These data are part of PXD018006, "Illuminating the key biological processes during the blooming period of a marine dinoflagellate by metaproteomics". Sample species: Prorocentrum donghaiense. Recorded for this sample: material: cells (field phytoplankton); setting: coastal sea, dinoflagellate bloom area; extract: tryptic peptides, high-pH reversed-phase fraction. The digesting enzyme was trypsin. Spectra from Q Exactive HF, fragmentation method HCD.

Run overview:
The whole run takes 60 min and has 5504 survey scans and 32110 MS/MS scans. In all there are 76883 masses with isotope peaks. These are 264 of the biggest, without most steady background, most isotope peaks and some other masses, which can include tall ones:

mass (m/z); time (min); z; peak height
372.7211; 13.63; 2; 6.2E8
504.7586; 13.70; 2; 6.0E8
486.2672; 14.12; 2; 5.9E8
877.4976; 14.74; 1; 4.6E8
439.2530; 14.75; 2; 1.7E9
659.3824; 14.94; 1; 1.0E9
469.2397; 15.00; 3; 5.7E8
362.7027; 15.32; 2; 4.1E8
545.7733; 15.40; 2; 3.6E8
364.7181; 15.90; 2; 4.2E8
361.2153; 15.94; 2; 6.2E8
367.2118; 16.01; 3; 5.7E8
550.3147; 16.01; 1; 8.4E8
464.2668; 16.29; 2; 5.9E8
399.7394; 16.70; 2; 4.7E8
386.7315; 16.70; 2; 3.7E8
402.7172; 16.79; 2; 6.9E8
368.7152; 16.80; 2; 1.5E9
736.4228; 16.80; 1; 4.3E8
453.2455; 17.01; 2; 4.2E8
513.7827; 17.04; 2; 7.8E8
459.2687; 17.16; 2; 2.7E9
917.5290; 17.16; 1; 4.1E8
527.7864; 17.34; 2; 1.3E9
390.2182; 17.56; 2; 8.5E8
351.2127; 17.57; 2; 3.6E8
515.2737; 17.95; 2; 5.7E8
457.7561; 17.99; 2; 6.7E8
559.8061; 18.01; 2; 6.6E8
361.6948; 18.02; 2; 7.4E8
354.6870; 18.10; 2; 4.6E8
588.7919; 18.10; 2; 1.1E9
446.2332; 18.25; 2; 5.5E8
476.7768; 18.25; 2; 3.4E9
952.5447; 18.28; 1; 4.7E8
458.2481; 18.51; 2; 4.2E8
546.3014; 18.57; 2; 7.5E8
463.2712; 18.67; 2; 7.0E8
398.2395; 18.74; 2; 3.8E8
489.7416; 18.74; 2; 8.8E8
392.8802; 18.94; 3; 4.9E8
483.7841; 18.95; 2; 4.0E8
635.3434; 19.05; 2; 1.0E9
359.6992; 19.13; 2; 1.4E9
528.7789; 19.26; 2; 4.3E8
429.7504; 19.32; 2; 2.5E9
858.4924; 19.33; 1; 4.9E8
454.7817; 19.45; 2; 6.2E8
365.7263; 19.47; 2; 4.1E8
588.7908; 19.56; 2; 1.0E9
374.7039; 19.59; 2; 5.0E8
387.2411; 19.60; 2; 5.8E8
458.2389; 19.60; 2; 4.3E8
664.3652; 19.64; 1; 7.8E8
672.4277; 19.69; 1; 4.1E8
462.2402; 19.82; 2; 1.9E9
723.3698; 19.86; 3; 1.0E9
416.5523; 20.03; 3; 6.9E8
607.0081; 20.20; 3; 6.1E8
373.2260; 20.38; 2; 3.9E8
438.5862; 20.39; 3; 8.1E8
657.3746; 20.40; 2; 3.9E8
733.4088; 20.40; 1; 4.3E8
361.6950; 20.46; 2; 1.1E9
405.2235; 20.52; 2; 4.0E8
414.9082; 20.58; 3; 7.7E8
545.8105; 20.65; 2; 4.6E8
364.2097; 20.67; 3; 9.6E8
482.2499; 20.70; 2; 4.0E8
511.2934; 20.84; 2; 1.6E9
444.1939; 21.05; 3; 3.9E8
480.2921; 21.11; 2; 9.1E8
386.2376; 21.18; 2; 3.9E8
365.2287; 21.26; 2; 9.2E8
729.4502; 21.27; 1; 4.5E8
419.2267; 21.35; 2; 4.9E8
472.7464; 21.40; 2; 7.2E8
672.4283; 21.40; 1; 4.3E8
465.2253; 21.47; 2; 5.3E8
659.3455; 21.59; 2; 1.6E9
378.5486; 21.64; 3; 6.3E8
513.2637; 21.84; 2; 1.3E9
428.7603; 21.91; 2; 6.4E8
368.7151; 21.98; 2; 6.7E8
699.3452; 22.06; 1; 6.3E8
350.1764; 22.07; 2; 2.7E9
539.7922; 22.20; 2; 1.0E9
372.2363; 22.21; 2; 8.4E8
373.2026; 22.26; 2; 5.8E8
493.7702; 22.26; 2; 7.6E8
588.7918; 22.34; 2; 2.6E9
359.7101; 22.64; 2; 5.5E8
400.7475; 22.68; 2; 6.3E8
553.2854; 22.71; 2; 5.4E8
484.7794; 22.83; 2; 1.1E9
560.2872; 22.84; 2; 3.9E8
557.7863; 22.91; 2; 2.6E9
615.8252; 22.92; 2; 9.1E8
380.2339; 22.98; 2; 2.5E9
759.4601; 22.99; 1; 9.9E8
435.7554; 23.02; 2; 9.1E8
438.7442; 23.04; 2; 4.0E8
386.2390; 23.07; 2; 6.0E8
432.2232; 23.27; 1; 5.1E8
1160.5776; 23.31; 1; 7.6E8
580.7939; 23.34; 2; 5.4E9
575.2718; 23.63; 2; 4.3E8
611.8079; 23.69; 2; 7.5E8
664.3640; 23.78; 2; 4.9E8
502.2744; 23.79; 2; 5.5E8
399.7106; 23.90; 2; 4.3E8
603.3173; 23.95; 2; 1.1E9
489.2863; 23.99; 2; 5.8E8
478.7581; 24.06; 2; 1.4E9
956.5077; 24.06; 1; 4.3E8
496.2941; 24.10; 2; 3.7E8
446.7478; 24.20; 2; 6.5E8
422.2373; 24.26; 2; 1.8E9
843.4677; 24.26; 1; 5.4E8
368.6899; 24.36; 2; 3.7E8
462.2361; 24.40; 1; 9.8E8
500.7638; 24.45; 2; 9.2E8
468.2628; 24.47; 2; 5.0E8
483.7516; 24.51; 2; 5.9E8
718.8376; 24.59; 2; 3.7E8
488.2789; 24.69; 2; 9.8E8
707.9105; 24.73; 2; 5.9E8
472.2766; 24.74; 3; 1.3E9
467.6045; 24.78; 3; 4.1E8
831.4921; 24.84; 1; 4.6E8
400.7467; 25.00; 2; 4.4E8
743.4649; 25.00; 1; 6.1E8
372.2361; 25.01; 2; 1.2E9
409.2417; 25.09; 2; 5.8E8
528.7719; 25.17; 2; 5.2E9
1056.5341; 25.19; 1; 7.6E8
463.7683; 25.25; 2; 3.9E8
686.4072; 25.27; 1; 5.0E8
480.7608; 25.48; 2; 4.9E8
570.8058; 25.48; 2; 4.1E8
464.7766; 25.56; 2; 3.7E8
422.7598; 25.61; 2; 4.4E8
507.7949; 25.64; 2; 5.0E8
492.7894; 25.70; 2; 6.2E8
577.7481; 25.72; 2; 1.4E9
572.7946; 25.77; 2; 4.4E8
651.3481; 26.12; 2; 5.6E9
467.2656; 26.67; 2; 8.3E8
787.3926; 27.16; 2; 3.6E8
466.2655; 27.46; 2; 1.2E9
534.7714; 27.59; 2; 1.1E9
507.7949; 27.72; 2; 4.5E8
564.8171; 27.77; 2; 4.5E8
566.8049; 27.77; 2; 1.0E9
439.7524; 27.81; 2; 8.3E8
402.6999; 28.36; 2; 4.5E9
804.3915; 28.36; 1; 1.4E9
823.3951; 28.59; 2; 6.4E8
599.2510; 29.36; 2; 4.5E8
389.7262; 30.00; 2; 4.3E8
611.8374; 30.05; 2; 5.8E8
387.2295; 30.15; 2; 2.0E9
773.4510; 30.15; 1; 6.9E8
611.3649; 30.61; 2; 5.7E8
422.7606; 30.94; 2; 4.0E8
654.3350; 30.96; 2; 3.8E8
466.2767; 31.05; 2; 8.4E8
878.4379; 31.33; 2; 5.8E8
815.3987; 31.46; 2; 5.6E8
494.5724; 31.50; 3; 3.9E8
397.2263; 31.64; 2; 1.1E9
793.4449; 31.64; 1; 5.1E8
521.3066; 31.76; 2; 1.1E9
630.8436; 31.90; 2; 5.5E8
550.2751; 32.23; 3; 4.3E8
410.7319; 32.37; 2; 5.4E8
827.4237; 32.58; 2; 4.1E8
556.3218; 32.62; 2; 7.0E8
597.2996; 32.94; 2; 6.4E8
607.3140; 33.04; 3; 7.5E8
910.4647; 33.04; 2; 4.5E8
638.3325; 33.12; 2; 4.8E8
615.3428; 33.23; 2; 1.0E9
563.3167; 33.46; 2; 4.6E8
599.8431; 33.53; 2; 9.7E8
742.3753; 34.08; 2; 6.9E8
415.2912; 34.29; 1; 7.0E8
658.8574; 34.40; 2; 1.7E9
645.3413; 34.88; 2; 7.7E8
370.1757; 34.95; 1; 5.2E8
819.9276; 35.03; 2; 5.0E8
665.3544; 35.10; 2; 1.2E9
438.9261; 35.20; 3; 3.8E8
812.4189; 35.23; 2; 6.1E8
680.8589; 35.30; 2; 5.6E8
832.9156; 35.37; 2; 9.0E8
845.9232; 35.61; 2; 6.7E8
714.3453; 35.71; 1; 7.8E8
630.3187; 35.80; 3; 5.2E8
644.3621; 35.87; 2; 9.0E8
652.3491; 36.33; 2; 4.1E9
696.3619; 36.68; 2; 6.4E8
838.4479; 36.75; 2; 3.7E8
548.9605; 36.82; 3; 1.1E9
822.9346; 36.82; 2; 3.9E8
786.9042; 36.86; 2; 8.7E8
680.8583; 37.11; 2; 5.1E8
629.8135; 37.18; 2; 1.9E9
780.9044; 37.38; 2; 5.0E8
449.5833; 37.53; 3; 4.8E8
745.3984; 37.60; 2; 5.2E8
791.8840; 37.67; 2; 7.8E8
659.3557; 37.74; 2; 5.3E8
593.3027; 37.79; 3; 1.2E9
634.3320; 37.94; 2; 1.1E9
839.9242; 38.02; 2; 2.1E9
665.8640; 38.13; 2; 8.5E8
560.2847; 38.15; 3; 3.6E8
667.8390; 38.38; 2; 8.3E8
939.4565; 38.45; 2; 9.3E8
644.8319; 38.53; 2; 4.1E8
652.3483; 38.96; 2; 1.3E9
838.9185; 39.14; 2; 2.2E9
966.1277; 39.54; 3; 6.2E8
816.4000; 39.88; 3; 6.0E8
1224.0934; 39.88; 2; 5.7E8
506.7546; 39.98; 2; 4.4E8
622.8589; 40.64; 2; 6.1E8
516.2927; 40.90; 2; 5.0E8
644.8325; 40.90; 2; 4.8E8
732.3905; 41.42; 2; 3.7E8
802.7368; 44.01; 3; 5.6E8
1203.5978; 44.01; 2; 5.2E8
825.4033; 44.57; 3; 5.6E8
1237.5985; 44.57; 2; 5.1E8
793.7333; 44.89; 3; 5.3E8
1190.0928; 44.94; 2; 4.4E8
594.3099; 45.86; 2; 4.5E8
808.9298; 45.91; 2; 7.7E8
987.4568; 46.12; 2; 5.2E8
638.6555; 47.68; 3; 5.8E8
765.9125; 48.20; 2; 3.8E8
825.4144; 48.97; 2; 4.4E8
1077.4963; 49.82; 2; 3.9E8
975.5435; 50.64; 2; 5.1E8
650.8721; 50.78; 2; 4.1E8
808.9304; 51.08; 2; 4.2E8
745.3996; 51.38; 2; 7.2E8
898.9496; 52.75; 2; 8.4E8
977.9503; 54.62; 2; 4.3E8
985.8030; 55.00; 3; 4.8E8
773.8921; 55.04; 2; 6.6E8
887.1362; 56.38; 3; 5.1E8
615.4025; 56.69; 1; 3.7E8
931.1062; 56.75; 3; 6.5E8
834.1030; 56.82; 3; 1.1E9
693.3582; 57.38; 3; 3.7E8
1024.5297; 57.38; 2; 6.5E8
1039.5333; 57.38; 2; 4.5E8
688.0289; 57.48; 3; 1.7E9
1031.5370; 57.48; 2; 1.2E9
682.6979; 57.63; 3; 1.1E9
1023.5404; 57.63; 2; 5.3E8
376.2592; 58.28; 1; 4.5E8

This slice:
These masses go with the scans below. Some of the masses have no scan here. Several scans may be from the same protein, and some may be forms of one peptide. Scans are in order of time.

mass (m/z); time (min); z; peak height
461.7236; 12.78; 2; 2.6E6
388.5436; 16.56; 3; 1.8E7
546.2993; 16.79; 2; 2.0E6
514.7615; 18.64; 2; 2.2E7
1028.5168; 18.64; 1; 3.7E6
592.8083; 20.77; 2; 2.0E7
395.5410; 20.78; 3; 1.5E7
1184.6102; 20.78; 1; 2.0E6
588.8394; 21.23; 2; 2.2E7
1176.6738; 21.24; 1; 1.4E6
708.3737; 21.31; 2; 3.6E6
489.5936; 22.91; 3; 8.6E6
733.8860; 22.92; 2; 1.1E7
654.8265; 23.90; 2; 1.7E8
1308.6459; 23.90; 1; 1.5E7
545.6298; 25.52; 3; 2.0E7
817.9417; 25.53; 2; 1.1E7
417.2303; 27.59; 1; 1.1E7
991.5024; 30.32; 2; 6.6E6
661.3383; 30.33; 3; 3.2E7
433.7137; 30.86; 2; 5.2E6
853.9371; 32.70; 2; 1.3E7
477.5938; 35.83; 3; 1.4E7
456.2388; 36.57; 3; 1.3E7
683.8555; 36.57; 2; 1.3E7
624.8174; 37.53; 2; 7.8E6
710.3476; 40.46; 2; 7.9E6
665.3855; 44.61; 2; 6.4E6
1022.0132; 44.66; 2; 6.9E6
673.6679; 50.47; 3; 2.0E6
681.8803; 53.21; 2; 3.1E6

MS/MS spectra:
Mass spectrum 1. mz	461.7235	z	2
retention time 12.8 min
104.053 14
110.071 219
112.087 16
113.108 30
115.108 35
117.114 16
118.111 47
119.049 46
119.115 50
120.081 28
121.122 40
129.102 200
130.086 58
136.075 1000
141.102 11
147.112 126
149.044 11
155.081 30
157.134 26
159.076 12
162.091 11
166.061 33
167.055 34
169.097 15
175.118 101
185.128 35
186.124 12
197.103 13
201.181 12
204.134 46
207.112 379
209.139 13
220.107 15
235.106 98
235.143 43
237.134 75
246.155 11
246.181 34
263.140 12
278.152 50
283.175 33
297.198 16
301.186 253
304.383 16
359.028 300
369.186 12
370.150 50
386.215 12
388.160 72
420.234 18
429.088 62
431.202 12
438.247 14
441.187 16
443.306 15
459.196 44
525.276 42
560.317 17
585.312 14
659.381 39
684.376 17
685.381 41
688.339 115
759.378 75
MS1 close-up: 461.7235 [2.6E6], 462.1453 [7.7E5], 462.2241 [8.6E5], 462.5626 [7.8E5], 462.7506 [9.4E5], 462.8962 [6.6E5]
Match: YAYSHPGK (almost certain)
Ion assignments: y1 at 147.11 | y2 at 204.13 | y3 at 301.19 | y4 at 438.25 | y5 at 525.28 | y5(2+) at 263.14 | y6 at 688.34 | y7 at 759.38 | b2 at 235.11 | y1-18 at 129.10 | y1-17 at 130.09 | y2-18 at 186.12 | y3-18 at 283.18 | y4-18 at 420.23 | a2 at 207.11 | internal PG at 155.08 | internal YSH-18 at 370.15 | internal YSH at 388.16 | internal AYSH at 459.20 | imm(H) at 110.07 | imm(Y) at 136.08

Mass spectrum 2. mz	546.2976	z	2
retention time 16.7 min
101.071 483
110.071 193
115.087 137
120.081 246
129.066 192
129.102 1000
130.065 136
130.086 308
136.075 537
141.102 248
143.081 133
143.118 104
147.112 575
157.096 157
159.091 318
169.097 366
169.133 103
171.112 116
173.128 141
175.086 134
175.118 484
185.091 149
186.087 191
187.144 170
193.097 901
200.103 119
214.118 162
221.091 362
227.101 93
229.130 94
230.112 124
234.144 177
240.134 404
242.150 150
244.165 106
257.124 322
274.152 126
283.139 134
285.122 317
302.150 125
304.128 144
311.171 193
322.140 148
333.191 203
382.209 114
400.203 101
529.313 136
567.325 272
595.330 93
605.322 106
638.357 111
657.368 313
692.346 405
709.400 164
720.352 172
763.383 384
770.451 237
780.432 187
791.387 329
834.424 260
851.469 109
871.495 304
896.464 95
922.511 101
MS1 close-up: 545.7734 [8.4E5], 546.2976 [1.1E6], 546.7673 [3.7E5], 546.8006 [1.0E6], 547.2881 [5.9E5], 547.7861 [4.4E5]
Match: no confident match

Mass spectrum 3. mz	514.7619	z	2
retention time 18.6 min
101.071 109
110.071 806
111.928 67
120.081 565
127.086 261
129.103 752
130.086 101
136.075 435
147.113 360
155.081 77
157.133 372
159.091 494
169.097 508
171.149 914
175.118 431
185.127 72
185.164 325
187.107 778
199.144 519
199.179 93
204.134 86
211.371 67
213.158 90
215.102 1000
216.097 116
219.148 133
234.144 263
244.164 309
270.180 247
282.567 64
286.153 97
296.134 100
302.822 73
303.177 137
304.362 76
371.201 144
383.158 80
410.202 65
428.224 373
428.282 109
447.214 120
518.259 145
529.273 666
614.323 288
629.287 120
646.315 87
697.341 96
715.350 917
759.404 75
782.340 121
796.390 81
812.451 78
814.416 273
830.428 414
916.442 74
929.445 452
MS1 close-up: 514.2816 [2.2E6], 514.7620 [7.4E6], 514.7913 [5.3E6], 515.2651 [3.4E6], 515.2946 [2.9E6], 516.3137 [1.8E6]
Match: VDVWTGHSK (almost certain)
Ion assignments: y1 at 147.11 | y2 at 234.14 | y3 at 371.20 | y4 at 428.22 | y5 at 529.27 | y6 at 715.35 | y7 at 814.42 | y8 at 929.45 | b2 at 215.10 | y1-18 at 129.10 | y1-17 at 130.09 | y6-18 at 697.34 | a2 at 187.11 | internal VW at 286.15 | internal TGH at 296.13 | imm(H) at 110.07 | imm(W) at 159.09

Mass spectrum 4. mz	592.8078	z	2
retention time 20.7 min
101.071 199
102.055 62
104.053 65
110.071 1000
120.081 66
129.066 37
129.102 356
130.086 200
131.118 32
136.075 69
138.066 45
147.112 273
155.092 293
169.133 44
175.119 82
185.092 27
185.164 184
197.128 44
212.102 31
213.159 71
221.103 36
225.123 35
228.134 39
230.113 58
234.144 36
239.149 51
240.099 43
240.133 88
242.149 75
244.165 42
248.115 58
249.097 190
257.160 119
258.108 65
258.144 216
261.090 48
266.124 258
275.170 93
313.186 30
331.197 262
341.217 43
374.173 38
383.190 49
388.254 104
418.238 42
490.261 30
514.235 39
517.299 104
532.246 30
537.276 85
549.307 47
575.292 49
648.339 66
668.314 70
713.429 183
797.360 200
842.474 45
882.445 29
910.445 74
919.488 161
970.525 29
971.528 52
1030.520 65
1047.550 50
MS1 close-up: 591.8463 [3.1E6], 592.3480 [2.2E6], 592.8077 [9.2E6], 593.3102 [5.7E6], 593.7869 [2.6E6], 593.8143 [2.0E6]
Match: HQGTLMELQK (almost certain)
Ion assignments: y1 at 147.11 | y2 at 275.17 | y3 at 388.25 | y4 at 517.30 | y5 at 648.34 | y8 at 919.49 | y9 at 1047.55 | b2 at 266.12 | b5 at 537.28 | b6 at 668.31 | b7 at 797.36 | b8 at 910.45 | y1-18 at 129.10 | y1-17 at 130.09 | y2-18 at 257.16 | y2-17 at 258.14 | y9-17 at 1030.52 | b2-18 at 248.12 | b2-17 at 249.10 | a8 at 882.45 | internal LQ at 242.15 | internal ME at 261.09 | internal LME at 374.17 | imm(Q) at 101.07 | imm(E) at 102.06 | imm(M) at 104.05 | imm(H) at 110.07

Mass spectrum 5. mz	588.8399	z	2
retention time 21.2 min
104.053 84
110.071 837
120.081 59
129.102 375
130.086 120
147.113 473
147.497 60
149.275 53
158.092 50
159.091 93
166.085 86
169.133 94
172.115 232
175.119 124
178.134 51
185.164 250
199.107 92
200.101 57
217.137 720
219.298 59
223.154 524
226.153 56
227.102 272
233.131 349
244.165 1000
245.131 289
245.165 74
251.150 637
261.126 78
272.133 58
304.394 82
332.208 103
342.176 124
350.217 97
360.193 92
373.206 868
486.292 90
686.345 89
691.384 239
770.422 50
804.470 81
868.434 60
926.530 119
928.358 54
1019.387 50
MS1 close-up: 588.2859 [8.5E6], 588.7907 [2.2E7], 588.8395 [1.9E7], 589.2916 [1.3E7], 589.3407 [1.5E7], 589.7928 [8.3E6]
Match: HLVNQVLPEK (almost certain)
Ion assignments: y1 at 147.11 | y3 at 373.21 | y4 at 486.29 | y8 at 926.53 | b2 at 251.15 | b3 at 350.22 | b6 at 691.38 | b7 at 804.47 | y1-18 at 129.10 | y1-17 at 130.09 | b3-18 at 332.21 | a2 at 223.15 | internal PE-28 at 199.11 | internal PE at 227.10 | internal VNQ at 342.18 | imm(H) at 110.07

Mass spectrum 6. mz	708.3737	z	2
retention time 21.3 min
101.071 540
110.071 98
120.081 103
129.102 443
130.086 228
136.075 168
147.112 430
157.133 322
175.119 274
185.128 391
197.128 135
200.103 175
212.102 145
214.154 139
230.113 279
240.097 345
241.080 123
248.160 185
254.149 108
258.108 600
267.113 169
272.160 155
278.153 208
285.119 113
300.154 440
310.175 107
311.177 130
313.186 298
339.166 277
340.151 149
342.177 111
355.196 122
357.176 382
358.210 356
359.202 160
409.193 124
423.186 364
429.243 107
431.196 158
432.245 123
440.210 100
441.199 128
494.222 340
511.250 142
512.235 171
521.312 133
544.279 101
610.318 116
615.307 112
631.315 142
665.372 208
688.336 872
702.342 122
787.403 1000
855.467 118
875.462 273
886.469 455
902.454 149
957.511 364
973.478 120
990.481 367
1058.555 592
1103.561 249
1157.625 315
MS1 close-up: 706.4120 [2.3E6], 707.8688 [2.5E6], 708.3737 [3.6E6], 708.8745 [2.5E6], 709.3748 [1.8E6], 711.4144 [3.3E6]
Match: QEVTAVVGSANPSR selected as M+1 (almost certain)
Ion assignments: y1 at 175.12 | y3 at 359.20 | y5 at 544.28 | y6 at 631.32 | y7 at 688.34 | y8 at 787.40 | y9 at 886.47 | y10 at 957.51 | y11 at 1058.56 | y12 at 1157.63 | b2 at 258.11 | b3 at 357.18 | y3-17 at 342.18 | b2-18 at 240.10 | b2-17 at 241.08 | b3-18 at 339.17 | b3-17 at 340.15 | b4-18 at 440.21 | b4-17 at 441.20 | b5-18 at 511.25 | b5-17 at 512.24 | b6-18 at 610.32 | a1 at 101.07 | a2 at 230.11 | internal NP at 212.10 | internal VTA-18 at 254.15 | internal VTA at 272.16

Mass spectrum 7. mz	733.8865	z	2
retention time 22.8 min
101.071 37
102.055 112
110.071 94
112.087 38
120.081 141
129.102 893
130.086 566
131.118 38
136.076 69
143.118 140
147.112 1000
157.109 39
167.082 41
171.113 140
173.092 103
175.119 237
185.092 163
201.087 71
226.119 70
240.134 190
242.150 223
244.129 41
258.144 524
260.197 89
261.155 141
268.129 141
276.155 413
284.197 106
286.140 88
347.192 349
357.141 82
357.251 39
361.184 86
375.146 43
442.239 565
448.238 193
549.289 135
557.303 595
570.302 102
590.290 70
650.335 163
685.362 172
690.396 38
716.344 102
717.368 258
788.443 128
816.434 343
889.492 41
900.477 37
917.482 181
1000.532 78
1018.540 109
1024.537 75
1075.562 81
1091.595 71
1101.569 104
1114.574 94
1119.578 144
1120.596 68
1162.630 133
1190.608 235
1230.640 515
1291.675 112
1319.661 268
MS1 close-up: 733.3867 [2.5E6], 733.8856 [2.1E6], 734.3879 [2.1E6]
Match: RLGDQFVTTTAEK selected as M+1 (almost certain)
Ion assignments: y1 at 147.11 | y2 at 276.16 | y3 at 347.19 | y4 at 448.24 | y5 at 549.29 | y6 at 650.34 | y9 at 1024.54 | b4 at 442.24 | b5 at 570.30 | b6 at 717.37 | b7 at 816.43 | b8 at 917.48 | b9 at 1018.54 | b10 at 1119.58 | b11 at 1190.61 | b12 at 1319.66 | y1-18 at 129.10 | y1-17 at 130.09 | y2-18 at 258.14 | b9-18 at 1000.53 | b10-18 at 1101.57 | a7 at 788.44 | a8 at 889.49 | internal LG-28 at 143.12 | internal LG at 171.11 | internal TA at 173.09 | internal AE at 201.09 | internal LGD at 286.14 | imm(Q) at 101.07 | imm(E) at 102.06 | imm(R-17) at 112.09 | imm(F) at 120.08

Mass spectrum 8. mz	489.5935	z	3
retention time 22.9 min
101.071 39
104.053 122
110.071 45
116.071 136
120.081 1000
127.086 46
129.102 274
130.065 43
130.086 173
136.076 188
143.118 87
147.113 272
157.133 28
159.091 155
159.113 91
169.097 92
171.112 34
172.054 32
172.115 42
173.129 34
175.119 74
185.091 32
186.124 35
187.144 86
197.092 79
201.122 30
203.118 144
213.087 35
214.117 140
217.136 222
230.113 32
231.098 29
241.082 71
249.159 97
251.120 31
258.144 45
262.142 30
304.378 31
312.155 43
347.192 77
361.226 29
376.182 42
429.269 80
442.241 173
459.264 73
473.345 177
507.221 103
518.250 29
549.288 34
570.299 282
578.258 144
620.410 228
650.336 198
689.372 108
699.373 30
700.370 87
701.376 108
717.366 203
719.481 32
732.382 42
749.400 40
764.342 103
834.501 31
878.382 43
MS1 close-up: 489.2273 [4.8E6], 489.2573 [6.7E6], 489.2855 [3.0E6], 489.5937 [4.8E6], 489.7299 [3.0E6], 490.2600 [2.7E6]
Match: RLGDQFVTTTAEK selected as M+1 (almost certain)
Ion assignments: y1 at 147.11 | y3 at 347.19 | y5 at 549.29 | y6 at 650.34 | y7 at 749.40 | b4 at 442.24 | b5 at 570.30 | b6 at 717.37 | y1-18 at 129.10 | y1-17 at 130.09 | y2-18 at 258.14 | y7-17 at 732.38 | b2-17(2+) at 127.09 | a6 at 689.37 | imm(Q) at 101.07 | imm(F) at 120.08

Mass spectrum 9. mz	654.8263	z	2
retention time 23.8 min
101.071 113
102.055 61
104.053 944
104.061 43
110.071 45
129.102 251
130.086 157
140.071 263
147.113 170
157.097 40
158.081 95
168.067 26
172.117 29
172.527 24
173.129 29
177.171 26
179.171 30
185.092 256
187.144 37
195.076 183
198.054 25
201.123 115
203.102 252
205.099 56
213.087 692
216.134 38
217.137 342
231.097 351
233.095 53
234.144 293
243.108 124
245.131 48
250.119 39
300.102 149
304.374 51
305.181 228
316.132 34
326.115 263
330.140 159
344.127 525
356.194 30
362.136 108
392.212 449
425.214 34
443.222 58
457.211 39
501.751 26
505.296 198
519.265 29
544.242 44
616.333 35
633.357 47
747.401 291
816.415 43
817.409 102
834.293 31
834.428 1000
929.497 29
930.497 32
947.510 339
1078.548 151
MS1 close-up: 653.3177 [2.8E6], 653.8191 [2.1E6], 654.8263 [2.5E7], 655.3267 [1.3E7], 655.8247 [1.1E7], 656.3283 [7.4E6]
Match: ETMLSNQLSASK (almost certain)
Ion assignments: y1 at 147.11 | y2 at 234.14 | y3 at 305.18 | y4 at 392.21 | y5 at 505.30 | y6 at 633.36 | y7 at 747.40 | y8 at 834.43 | y9 at 947.51 | y10 at 1078.55 | b2 at 231.10 | b3 at 362.14 | y1-18 at 129.10 | y1-17 at 130.09 | y2-18 at 216.13 | y6-17 at 616.33 | y8-18 at 816.42 | y8-17 at 817.41 | y9-18 at 929.50 | b2-18 at 213.09 | b3-18 at 344.13 | b4-18 at 457.21 | b5-18 at 544.24 | a1 at 102.06 | a2 at 203.10 | internal LS-28 at 173.13 | internal LS at 201.12 | internal TM-28 at 205.10 | internal ML-28 at 217.14 | internal TM at 233.10 | internal NQ at 243.11 | internal ML at 245.13 | internal SNQ at 330.14 | internal NQL at 356.19 | internal LSNQ at 443.22 | imm(Q) at 101.07 | imm(M) at 104.05 | y9-18 isotope at 930.50

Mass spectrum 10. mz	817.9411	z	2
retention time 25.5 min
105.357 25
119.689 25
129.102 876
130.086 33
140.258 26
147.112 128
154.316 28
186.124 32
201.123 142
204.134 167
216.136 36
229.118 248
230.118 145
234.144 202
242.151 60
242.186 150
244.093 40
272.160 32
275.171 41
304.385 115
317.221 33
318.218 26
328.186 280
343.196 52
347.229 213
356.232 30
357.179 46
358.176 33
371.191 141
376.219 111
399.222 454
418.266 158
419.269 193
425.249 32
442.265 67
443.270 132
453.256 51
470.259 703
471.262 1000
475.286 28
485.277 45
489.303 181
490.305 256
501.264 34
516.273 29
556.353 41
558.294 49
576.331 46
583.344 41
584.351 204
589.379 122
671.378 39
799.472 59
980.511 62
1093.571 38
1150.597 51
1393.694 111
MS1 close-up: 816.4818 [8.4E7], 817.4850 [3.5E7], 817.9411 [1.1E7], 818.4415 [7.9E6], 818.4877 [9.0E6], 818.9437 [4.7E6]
Match: LKNEGIEFQTVTAGK (highly likely)
Ion assignments: y1 at 147.11 | y2 at 204.13 | y3 at 275.17 | y4 at 376.22 | y5 at 475.29 | y6 at 576.33 | y9 at 980.51 | y13 at 1393.69 | b2 at 242.19 | b3 at 356.23 | y1-18 at 129.10 | y1-17 at 130.09 | y2-18 at 186.12

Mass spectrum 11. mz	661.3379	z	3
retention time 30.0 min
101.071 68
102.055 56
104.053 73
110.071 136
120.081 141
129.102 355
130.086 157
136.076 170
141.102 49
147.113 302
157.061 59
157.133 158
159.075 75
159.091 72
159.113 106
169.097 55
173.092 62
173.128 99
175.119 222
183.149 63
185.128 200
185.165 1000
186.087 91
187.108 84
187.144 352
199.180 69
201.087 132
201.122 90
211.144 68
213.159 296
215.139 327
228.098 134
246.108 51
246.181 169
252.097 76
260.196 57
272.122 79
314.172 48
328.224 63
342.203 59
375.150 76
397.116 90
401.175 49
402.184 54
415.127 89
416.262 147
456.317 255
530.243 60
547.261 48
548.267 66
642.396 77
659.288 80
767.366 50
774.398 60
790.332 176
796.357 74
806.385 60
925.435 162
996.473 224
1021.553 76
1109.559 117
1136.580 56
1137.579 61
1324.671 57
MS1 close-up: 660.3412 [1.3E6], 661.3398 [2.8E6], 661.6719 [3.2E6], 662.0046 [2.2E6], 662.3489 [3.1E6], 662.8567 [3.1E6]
Match: VLSSAEASTDGGHQWPLVK (highly likely)
Ion assignments: y1 at 147.11 | y2 at 246.18 | y4 at 456.32 | y5 at 642.40 | y9 at 1021.55 | y10 at 1136.58 | y12 at 1324.67 | b2 at 213.16 | y1-18 at 129.10 | y1-17 at 130.09 | a2 at 185.17 | internal SSA-18 at 228.10 | internal SSA at 246.11 | internal AEA at 272.12 | internal SSAE at 375.15 | imm(Q) at 101.07 | imm(E) at 102.06 | imm(H) at 110.07 | imm(W) at 159.09 | y10 isotope at 1137.58

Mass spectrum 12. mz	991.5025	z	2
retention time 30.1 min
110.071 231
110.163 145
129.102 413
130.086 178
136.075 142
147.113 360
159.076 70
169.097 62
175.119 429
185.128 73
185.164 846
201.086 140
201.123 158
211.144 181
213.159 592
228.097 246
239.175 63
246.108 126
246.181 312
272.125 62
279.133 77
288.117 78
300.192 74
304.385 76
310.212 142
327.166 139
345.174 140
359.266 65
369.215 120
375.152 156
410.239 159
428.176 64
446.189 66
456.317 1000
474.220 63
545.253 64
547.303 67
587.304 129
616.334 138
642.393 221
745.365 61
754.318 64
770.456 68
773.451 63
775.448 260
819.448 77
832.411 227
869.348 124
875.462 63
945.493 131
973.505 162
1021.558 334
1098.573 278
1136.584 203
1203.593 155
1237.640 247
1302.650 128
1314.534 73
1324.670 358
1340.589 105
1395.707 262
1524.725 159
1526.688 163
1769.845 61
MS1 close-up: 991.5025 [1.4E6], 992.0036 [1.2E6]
Same neutral mass as scan 11, at another charge and at about the same time. Shared peaks include that scan's b2, y1, y2, y4, y5, y9, y10 and y12.
Match: VLSSAEASTDGGHQWPLVK (almost certain)
Ion assignments: y1 at 147.11 | y2 at 246.18 | y3 at 359.27 | y4 at 456.32 | y5 at 642.39 | y6 at 770.46 | y9 at 1021.56 | y10 at 1136.58 | y11 at 1237.64 | y12 at 1324.67 | y13 at 1395.71 | y17 at 1769.85 | b2 at 213.16 | b3 at 300.19 | b6 at 587.30 | b8 at 745.37 | b15 at 1526.69 | y1-18 at 129.10 | y1-17 at 130.09 | b4-18 at 369.22 | a2 at 185.16 | internal SA at 159.08 | internal AE at 201.09 | internal LS at 201.12 | internal PL at 211.14 | internal SSA-18 at 228.10 | internal SSA at 246.11 | internal AEA at 272.13 | internal SAE at 288.12 | internal PLV at 310.21 | internal SSAE at 375.15 | imm(H) at 110.07

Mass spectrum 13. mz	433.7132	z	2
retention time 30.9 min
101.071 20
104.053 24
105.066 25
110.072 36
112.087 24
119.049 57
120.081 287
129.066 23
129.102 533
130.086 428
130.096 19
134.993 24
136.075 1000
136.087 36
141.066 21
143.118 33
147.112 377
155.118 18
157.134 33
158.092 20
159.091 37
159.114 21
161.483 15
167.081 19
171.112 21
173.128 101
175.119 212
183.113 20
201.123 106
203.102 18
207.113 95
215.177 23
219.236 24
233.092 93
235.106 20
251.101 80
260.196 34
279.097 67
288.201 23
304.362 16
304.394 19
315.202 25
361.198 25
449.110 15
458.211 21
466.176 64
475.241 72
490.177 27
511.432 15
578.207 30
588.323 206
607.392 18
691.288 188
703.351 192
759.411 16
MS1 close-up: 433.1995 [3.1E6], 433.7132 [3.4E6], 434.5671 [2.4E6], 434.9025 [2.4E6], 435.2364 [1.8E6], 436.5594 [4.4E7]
Match: not identified

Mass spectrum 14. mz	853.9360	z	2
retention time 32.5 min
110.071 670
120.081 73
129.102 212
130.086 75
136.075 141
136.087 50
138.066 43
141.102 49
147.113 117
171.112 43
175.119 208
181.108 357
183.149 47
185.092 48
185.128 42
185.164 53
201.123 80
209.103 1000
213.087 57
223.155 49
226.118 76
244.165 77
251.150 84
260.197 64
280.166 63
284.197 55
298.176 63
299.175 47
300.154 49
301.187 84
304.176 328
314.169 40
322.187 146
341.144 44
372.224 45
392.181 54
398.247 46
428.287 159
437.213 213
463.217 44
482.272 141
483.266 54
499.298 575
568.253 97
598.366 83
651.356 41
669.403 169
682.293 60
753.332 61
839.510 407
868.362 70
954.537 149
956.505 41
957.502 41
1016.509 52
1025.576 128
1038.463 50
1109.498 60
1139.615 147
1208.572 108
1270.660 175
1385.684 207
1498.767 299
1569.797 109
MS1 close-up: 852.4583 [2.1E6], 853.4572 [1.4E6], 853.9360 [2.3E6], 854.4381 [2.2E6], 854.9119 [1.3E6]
Match: HALDMNADGIAVPQVR (almost certain)
Ion assignments: y1 at 175.12 | y4 at 499.30 | y5 at 598.37 | y6 at 669.40 | y8 at 839.51 | y9 at 954.54 | y10 at 1025.58 | y11 at 1139.62 | y12 at 1270.66 | y13 at 1385.68 | y14 at 1498.77 | y15 at 1569.80 | b2 at 209.10 | b3 at 322.19 | b4 at 437.21 | b5 at 568.25 | b6 at 682.29 | b7 at 753.33 | b8 at 868.36 | b10 at 1038.46 | b11 at 1109.50 | b12 at 1208.57 | y4-17 at 482.27 | b3-18 at 304.18 | a2 at 181.11 | internal GI at 171.11 | internal AL at 185.13 | internal PQ at 226.12 | internal IAV at 284.20 | internal ALD at 300.15 | imm(H) at 110.07

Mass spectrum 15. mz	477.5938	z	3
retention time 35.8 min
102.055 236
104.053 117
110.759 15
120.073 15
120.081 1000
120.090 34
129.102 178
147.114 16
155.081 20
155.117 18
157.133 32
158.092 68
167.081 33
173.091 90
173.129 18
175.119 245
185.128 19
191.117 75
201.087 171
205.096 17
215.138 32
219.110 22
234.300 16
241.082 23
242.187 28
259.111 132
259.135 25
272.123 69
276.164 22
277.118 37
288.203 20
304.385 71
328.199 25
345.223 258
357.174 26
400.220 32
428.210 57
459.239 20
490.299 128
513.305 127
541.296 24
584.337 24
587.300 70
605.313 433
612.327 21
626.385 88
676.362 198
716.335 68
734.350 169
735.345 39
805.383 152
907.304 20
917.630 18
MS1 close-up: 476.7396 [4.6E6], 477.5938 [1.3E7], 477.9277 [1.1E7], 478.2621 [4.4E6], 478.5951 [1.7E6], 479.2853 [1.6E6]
Match: IKAEAIAEEMGLR (almost certain)
Ion assignments: y1 at 175.12 | y2 at 288.20 | y3 at 345.22 | y5 at 605.31 | y6 at 734.35 | y7 at 805.38 | b2 at 242.19 | b5 at 513.31 | b6 at 626.39 | y1-17 at 158.09 | y3-17 at 328.20 | y4-17 at 459.24 | y5-18 at 587.30 | y6-18 at 716.34 | internal AEA at 272.12 | internal KAEA at 400.22 | imm(E) at 102.06 | imm(M) at 104.05

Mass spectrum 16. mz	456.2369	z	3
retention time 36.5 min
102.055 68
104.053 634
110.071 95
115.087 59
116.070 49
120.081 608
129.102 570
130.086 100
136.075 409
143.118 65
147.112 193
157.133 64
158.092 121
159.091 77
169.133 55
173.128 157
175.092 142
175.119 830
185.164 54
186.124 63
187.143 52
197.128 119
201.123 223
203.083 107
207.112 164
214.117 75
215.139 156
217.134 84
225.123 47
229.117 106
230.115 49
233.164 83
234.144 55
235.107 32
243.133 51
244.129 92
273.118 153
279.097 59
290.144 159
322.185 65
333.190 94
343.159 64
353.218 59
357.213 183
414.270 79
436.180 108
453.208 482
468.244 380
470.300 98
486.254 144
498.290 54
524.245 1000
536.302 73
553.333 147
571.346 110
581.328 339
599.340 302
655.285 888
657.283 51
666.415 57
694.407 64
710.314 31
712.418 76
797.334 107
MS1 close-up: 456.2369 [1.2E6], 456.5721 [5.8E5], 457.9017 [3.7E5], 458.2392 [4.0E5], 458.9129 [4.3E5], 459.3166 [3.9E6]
Match: EIKDILMAYDR (highly likely)
Ion assignments: y1 at 175.12 | y2 at 290.14 | y3 at 453.21 | y4 at 524.25 | y5 at 655.29 | b2 at 243.13 | b4 at 486.25 | b5 at 599.34 | b6 at 712.42 | y1-17 at 158.09 | y2-17 at 273.12 | y3-17 at 436.18 | b2-18 at 225.12 | b3-18 at 353.22 | b4-18 at 468.24 | b5-18 at 581.33 | b6-18 at 694.41 | a1 at 102.06 | a2 at 215.14 | a5 at 571.35 | internal DI-28 at 201.12 | internal MA at 203.08 | internal AY-28 at 207.11 | internal DI at 229.12 | internal AY at 235.11 | internal KD at 244.13 | internal YD at 279.10 | internal IKD at 357.21 | internal IKDI at 470.30 | imm(M) at 104.05 | imm(Y) at 136.08

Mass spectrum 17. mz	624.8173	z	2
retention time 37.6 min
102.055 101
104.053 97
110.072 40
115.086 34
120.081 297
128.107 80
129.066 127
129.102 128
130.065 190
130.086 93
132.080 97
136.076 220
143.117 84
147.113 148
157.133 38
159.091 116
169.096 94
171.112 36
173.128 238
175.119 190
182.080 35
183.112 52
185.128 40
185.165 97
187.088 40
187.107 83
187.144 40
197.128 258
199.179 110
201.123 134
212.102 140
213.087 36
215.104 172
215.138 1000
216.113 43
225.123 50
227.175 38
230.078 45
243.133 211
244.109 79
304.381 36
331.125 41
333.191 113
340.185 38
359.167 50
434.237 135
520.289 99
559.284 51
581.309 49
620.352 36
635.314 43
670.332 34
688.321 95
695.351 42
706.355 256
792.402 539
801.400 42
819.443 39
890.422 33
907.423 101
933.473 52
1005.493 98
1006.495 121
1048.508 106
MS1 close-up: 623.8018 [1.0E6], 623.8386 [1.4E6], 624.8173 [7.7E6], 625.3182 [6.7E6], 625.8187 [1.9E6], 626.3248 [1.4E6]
Match: EIVDPNFTWK (almost certain)
Ion assignments: y1 at 147.11 | y2 at 333.19 | y3 at 434.24 | y4 at 581.31 | y5 at 695.35 | y6 at 792.40 | y7 at 907.42 | y8 at 1006.50 | b2 at 243.13 | y1-18 at 129.10 | y1-17 at 130.09 | b2-18 at 225.12 | a1 at 102.06 | a2 at 215.14 | internal VD-28 at 187.11 | internal PN at 212.10 | internal DP at 213.09 | internal VD at 215.10 | imm(F) at 120.08 | imm(W) at 159.09

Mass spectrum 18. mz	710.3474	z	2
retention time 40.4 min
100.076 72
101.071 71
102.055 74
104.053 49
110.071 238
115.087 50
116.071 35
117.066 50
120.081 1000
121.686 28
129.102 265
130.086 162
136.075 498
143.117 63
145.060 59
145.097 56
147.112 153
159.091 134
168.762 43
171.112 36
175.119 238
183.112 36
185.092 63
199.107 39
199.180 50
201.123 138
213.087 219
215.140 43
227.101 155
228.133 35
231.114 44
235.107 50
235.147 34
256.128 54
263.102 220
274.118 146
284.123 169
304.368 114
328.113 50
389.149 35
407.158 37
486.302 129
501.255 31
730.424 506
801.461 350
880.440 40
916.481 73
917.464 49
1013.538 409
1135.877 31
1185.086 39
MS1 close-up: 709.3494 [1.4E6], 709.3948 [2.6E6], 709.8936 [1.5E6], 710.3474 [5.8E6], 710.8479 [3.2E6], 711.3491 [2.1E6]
Match: GSFDPDAPFPTLR (almost certain)
Ion assignments: y1 at 175.12 | y4 at 486.30 | y6 at 730.42 | y7 at 801.46 | y8 at 916.48 | y9 at 1013.54 | b2 at 145.06 | b4 at 407.16 | b3-18 at 274.12 | b4-18 at 389.15 | a2 at 117.07 | internal PT-28 at 171.11 | internal DP-28 at 185.09 | internal PT at 199.11 | internal DP at 213.09 | internal TL at 215.14 | internal SF at 235.11 | internal FD at 263.10 | internal PDA at 284.12 | internal DPD at 328.11 | imm(F) at 120.08

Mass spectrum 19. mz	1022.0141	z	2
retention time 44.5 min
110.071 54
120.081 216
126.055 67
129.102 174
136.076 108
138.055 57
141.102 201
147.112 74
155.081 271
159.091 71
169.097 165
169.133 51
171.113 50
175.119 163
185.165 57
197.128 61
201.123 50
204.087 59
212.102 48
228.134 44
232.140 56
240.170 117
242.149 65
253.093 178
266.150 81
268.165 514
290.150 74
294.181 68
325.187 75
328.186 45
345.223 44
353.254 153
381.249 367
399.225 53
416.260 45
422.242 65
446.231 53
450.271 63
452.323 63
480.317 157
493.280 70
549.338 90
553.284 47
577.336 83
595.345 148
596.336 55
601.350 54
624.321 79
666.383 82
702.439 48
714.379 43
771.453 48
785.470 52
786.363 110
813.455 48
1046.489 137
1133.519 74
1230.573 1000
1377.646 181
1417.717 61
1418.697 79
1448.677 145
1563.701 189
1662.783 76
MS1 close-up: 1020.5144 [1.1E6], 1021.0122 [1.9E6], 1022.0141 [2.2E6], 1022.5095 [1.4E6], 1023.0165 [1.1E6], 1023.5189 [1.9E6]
Match: PGILVDAFPSPYPNEEAAR (almost certain)
Ion assignments: y1 at 175.12 | y4 at 446.23 | y9 at 1046.49 | y10 at 1133.52 | y11 at 1230.57 | y12 at 1377.65 | y13 at 1448.68 | y14 at 1563.70 | y15 at 1662.78 | b2 at 155.08 | b3 at 268.17 | b4 at 381.25 | b5 at 480.32 | b6 at 595.35 | b7 at 666.38 | b8 at 813.46 | b6-18 at 577.34 | a3 at 240.17 | a4 at 353.25 | a5 at 452.32 | internal GI at 171.11 | internal PN at 212.10 | internal LVD at 328.19 | internal LVDA at 399.23 | imm(F) at 120.08 | imm(Y) at 136.08

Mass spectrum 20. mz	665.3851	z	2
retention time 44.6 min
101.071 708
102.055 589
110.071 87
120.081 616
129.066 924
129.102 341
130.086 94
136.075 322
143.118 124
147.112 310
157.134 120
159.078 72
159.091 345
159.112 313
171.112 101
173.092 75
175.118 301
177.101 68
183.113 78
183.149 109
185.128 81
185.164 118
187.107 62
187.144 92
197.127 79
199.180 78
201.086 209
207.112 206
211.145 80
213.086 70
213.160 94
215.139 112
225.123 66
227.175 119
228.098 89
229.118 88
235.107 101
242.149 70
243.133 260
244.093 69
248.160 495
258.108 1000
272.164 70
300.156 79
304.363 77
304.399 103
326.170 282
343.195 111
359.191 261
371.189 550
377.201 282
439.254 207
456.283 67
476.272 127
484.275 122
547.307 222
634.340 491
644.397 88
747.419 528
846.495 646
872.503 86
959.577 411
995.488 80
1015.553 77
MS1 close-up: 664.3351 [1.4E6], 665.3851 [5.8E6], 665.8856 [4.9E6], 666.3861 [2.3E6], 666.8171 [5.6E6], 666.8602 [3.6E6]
Match: GAELLVLSAVETK (almost certain)
Ion assignments: y1 at 147.11 | y2 at 248.16 | y3 at 377.20 | y4 at 476.27 | y5 at 547.31 | y6 at 634.34 | y7 at 747.42 | y8 at 846.50 | y9 at 959.58 | b2 at 129.07 | b3 at 258.11 | b4 at 371.19 | b5 at 484.28 | y1-18 at 129.10 | y1-17 at 130.09 | y3-18 at 359.19 | a2 at 101.07 | a4 at 343.20 | a5 at 456.28 | internal AV-28 at 143.12 | internal SA at 159.08 | internal AV at 171.11 | internal AE-28 at 173.09 | internal LV-28 at 185.16 | internal LL-28 at 199.18 | internal AE at 201.09 | internal LV at 213.16 | internal EL-28 at 215.14 | internal EL-18 at 225.12 | internal LL at 227.18 | internal VE at 229.12 | internal EL at 243.13 | internal AVE at 300.16 | imm(E) at 102.06

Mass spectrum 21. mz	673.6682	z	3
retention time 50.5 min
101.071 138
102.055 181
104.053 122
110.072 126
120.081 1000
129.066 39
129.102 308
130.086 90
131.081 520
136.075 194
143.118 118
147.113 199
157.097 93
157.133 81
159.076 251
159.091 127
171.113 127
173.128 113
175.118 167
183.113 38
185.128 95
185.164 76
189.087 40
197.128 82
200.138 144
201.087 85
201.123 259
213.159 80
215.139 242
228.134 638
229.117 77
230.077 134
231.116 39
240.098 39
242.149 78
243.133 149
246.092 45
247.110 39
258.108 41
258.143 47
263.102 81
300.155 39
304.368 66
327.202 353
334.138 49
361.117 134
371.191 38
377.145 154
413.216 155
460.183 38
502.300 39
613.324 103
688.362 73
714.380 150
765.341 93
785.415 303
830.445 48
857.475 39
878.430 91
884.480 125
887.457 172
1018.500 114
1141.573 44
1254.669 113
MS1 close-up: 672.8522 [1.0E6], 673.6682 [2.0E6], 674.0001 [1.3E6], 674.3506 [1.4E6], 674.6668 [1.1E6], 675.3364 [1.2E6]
Match: SAFDNMVLEQVATSLHEK (almost certain)
Ion assignments: y1 at 147.11 | y3 at 413.22 | y5 at 613.32 | y6 at 714.38 | y7 at 785.42 | y8 at 884.48 | y10 at 1141.57 | y11 at 1254.67 | b2 at 159.08 | y1-18 at 129.10 | y1-17 at 130.09 | y2-18 at 258.14 | a2 at 131.08 | internal AFD at 334.14 | internal DNM at 361.12 | internal LEQ at 371.19 | internal FDN at 377.15 | internal DNMV at 460.18 | imm(Q) at 101.07 | imm(E) at 102.06 | imm(M) at 104.05 | imm(H) at 110.07 | imm(F) at 120.08

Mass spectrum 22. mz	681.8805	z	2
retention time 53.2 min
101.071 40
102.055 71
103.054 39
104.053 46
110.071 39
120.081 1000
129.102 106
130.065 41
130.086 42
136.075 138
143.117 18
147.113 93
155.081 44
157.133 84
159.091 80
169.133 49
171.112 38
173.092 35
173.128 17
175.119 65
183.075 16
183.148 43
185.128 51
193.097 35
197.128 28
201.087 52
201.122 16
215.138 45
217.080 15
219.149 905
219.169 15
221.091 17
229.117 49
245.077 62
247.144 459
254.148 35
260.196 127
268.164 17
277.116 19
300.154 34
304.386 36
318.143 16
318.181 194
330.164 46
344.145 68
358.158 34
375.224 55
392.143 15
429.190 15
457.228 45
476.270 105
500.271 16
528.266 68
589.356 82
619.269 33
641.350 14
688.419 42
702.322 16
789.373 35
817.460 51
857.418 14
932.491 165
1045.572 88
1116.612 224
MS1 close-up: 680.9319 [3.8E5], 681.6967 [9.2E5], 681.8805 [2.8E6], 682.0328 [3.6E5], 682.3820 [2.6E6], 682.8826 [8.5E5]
Match: FVALDEVLTDLK (almost certain)
Ion assignments: y1 at 147.11 | y2 at 260.20 | y3 at 375.22 | y4 at 476.27 | y5 at 589.36 | y6 at 688.42 | y7 at 817.46 | y8 at 932.49 | y9 at 1045.57 | y10 at 1116.61 | b2 at 247.14 | b3 at 318.18 | y1-18 at 129.10 | y1-17 at 130.09 | a2 at 219.15 | internal VA-28 at 143.12 | internal AL-28 at 157.13 | internal VA at 171.11 | internal AL at 185.13 | internal LT-18 at 197.13 | internal LD-28 at 201.12 | internal LT at 215.14 | internal TD at 217.08 | internal LD at 229.12 | internal DE at 245.08 | internal ALD at 300.15 | internal LTD at 330.16 | internal DEV at 344.15 | internal LDE at 358.16 | internal LDEV at 457.23 | imm(E) at 102.06 | imm(F) at 120.08

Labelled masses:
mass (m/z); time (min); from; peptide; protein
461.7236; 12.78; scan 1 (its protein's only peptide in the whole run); YAYSHPGK; GOST seven transmembrane domain-containing protein (A0ABN9WII3) (rests on one peptide)
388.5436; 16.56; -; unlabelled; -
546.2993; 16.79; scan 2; unlabelled; -
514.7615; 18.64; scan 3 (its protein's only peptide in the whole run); VDVWTGHSK; catechol O-methyltransferase (A0ABN9PAP4) (rests on one peptide)
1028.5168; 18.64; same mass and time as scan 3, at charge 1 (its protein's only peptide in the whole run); VDVWTGHSK; catechol O-methyltransferase (A0ABN9PAP4) (rests on one peptide)
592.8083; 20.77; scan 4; HQGTLMELQK; Uncharacterized protein (A0ABN9Q366)
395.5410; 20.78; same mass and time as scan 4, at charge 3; HQGTLMELQK; Uncharacterized protein (A0ABN9Q366)
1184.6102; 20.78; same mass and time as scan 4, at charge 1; HQGTLMELQK; Uncharacterized protein (A0ABN9Q366)
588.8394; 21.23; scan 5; HLVNQVLPEK; EF-hand domain-containing protein (A0ABN9ULA0)
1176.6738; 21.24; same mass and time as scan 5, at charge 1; HLVNQVLPEK; EF-hand domain-containing protein (A0ABN9ULA0)
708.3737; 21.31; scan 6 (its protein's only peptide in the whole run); QEVTAVVGSANPSR selected as M+1; Peptidase S49 domain-containing protein (A0ABN9Y263) (rests on one peptide)
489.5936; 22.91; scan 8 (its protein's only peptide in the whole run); RLGDQFVTTTAEK selected as M+1; Uncharacterized protein (A0ABN9SJ92) (rests on one peptide)
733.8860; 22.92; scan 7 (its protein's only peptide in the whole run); RLGDQFVTTTAEK selected as M+1; Uncharacterized protein (A0ABN9SJ92) (rests on one peptide)
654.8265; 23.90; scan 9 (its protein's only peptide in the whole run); ETMLSNQLSASK; Uncharacterized protein (A0ABN9SJ92) (rests on one peptide)
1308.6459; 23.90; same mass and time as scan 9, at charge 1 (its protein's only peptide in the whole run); ETMLSNQLSASK; Uncharacterized protein (A0ABN9SJ92) (rests on one peptide)
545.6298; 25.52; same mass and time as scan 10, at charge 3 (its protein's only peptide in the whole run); LKNEGIEFQTVTAGK; Peptidase S49 domain-containing protein (A0ABN9Y263) (rests on one peptide)
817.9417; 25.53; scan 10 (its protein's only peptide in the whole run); LKNEGIEFQTVTAGK; Peptidase S49 domain-containing protein (A0ABN9Y263) (rests on one peptide)
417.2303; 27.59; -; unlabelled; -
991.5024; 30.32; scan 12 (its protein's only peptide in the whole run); VLSSAEASTDGGHQWPLVK; Methyltransferase type 11 domain-containing protein (A0ABN9SA85) (rests on one peptide)
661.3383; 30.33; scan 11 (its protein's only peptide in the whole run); VLSSAEASTDGGHQWPLVK; Methyltransferase type 11 domain-containing protein (A0ABN9SA85) (rests on one peptide)
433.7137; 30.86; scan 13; unlabelled; -
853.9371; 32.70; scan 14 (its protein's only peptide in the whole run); HALDMNADGIAVPQVR; HpcH/HpaI aldolase/citrate lyase domain-containing protein (A0ABN9QR53) (rests on one peptide)
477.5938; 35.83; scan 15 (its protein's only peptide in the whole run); IKAEAIAEEMGLR; Uncharacterized protein (A0ABN9WWC3) (rests on one peptide)
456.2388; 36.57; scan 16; EIKDILMAYDR; PDZ domain-containing protein (A0ABN9QIG8)
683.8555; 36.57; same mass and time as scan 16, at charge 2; EIKDILMAYDR; PDZ domain-containing protein (A0ABN9QIG8)
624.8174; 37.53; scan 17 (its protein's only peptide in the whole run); EIVDPNFTWK; Uncharacterized protein (A0ABN9VVR0) (rests on one peptide)
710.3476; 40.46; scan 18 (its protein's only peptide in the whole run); GSFDPDAPFPTLR; Uncharacterized protein (A0ABN9XXN6) (rests on one peptide)
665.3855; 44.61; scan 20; GAELLVLSAVETK; K Homology domain-containing protein (A0ABN9YCT2)
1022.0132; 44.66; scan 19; PGILVDAFPSPYPNEEAAR; EF-hand domain-containing protein (A0ABN9ULA0)
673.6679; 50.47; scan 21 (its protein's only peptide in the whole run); SAFDNMVLEQVATSLHEK; Uncharacterized protein (A0ABN9RV53) (rests on one peptide)
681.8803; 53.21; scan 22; FVALDEVLTDLK; AAA+ ATPase domain-containing protein (A0ABN9T148)

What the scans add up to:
- Scans 5 and 19: 2 peptides of EF-hand domain-containing protein (PCOR1329_LOCUS49542, A0ABN9ULA0, Prorocentrum cordatum). These scans cover residues 74-83 and 108-126 of its 527 residues.
- Scans 6 and 10: 2 peptides of Peptidase S49 domain-containing protein (PCOR1329_LOCUS81109, A0ABN9Y263, Prorocentrum cordatum). These scans cover residues 219-232 and 313-327 of its 489 residues.
- Scans 7, 8 and 9: 2 peptides of Uncharacterized protein (PCOR1329_LOCUS30016, A0ABN9SJ92, Prorocentrum cordatum). These scans cover residues 16-28 and 49-60 of its 95 residues.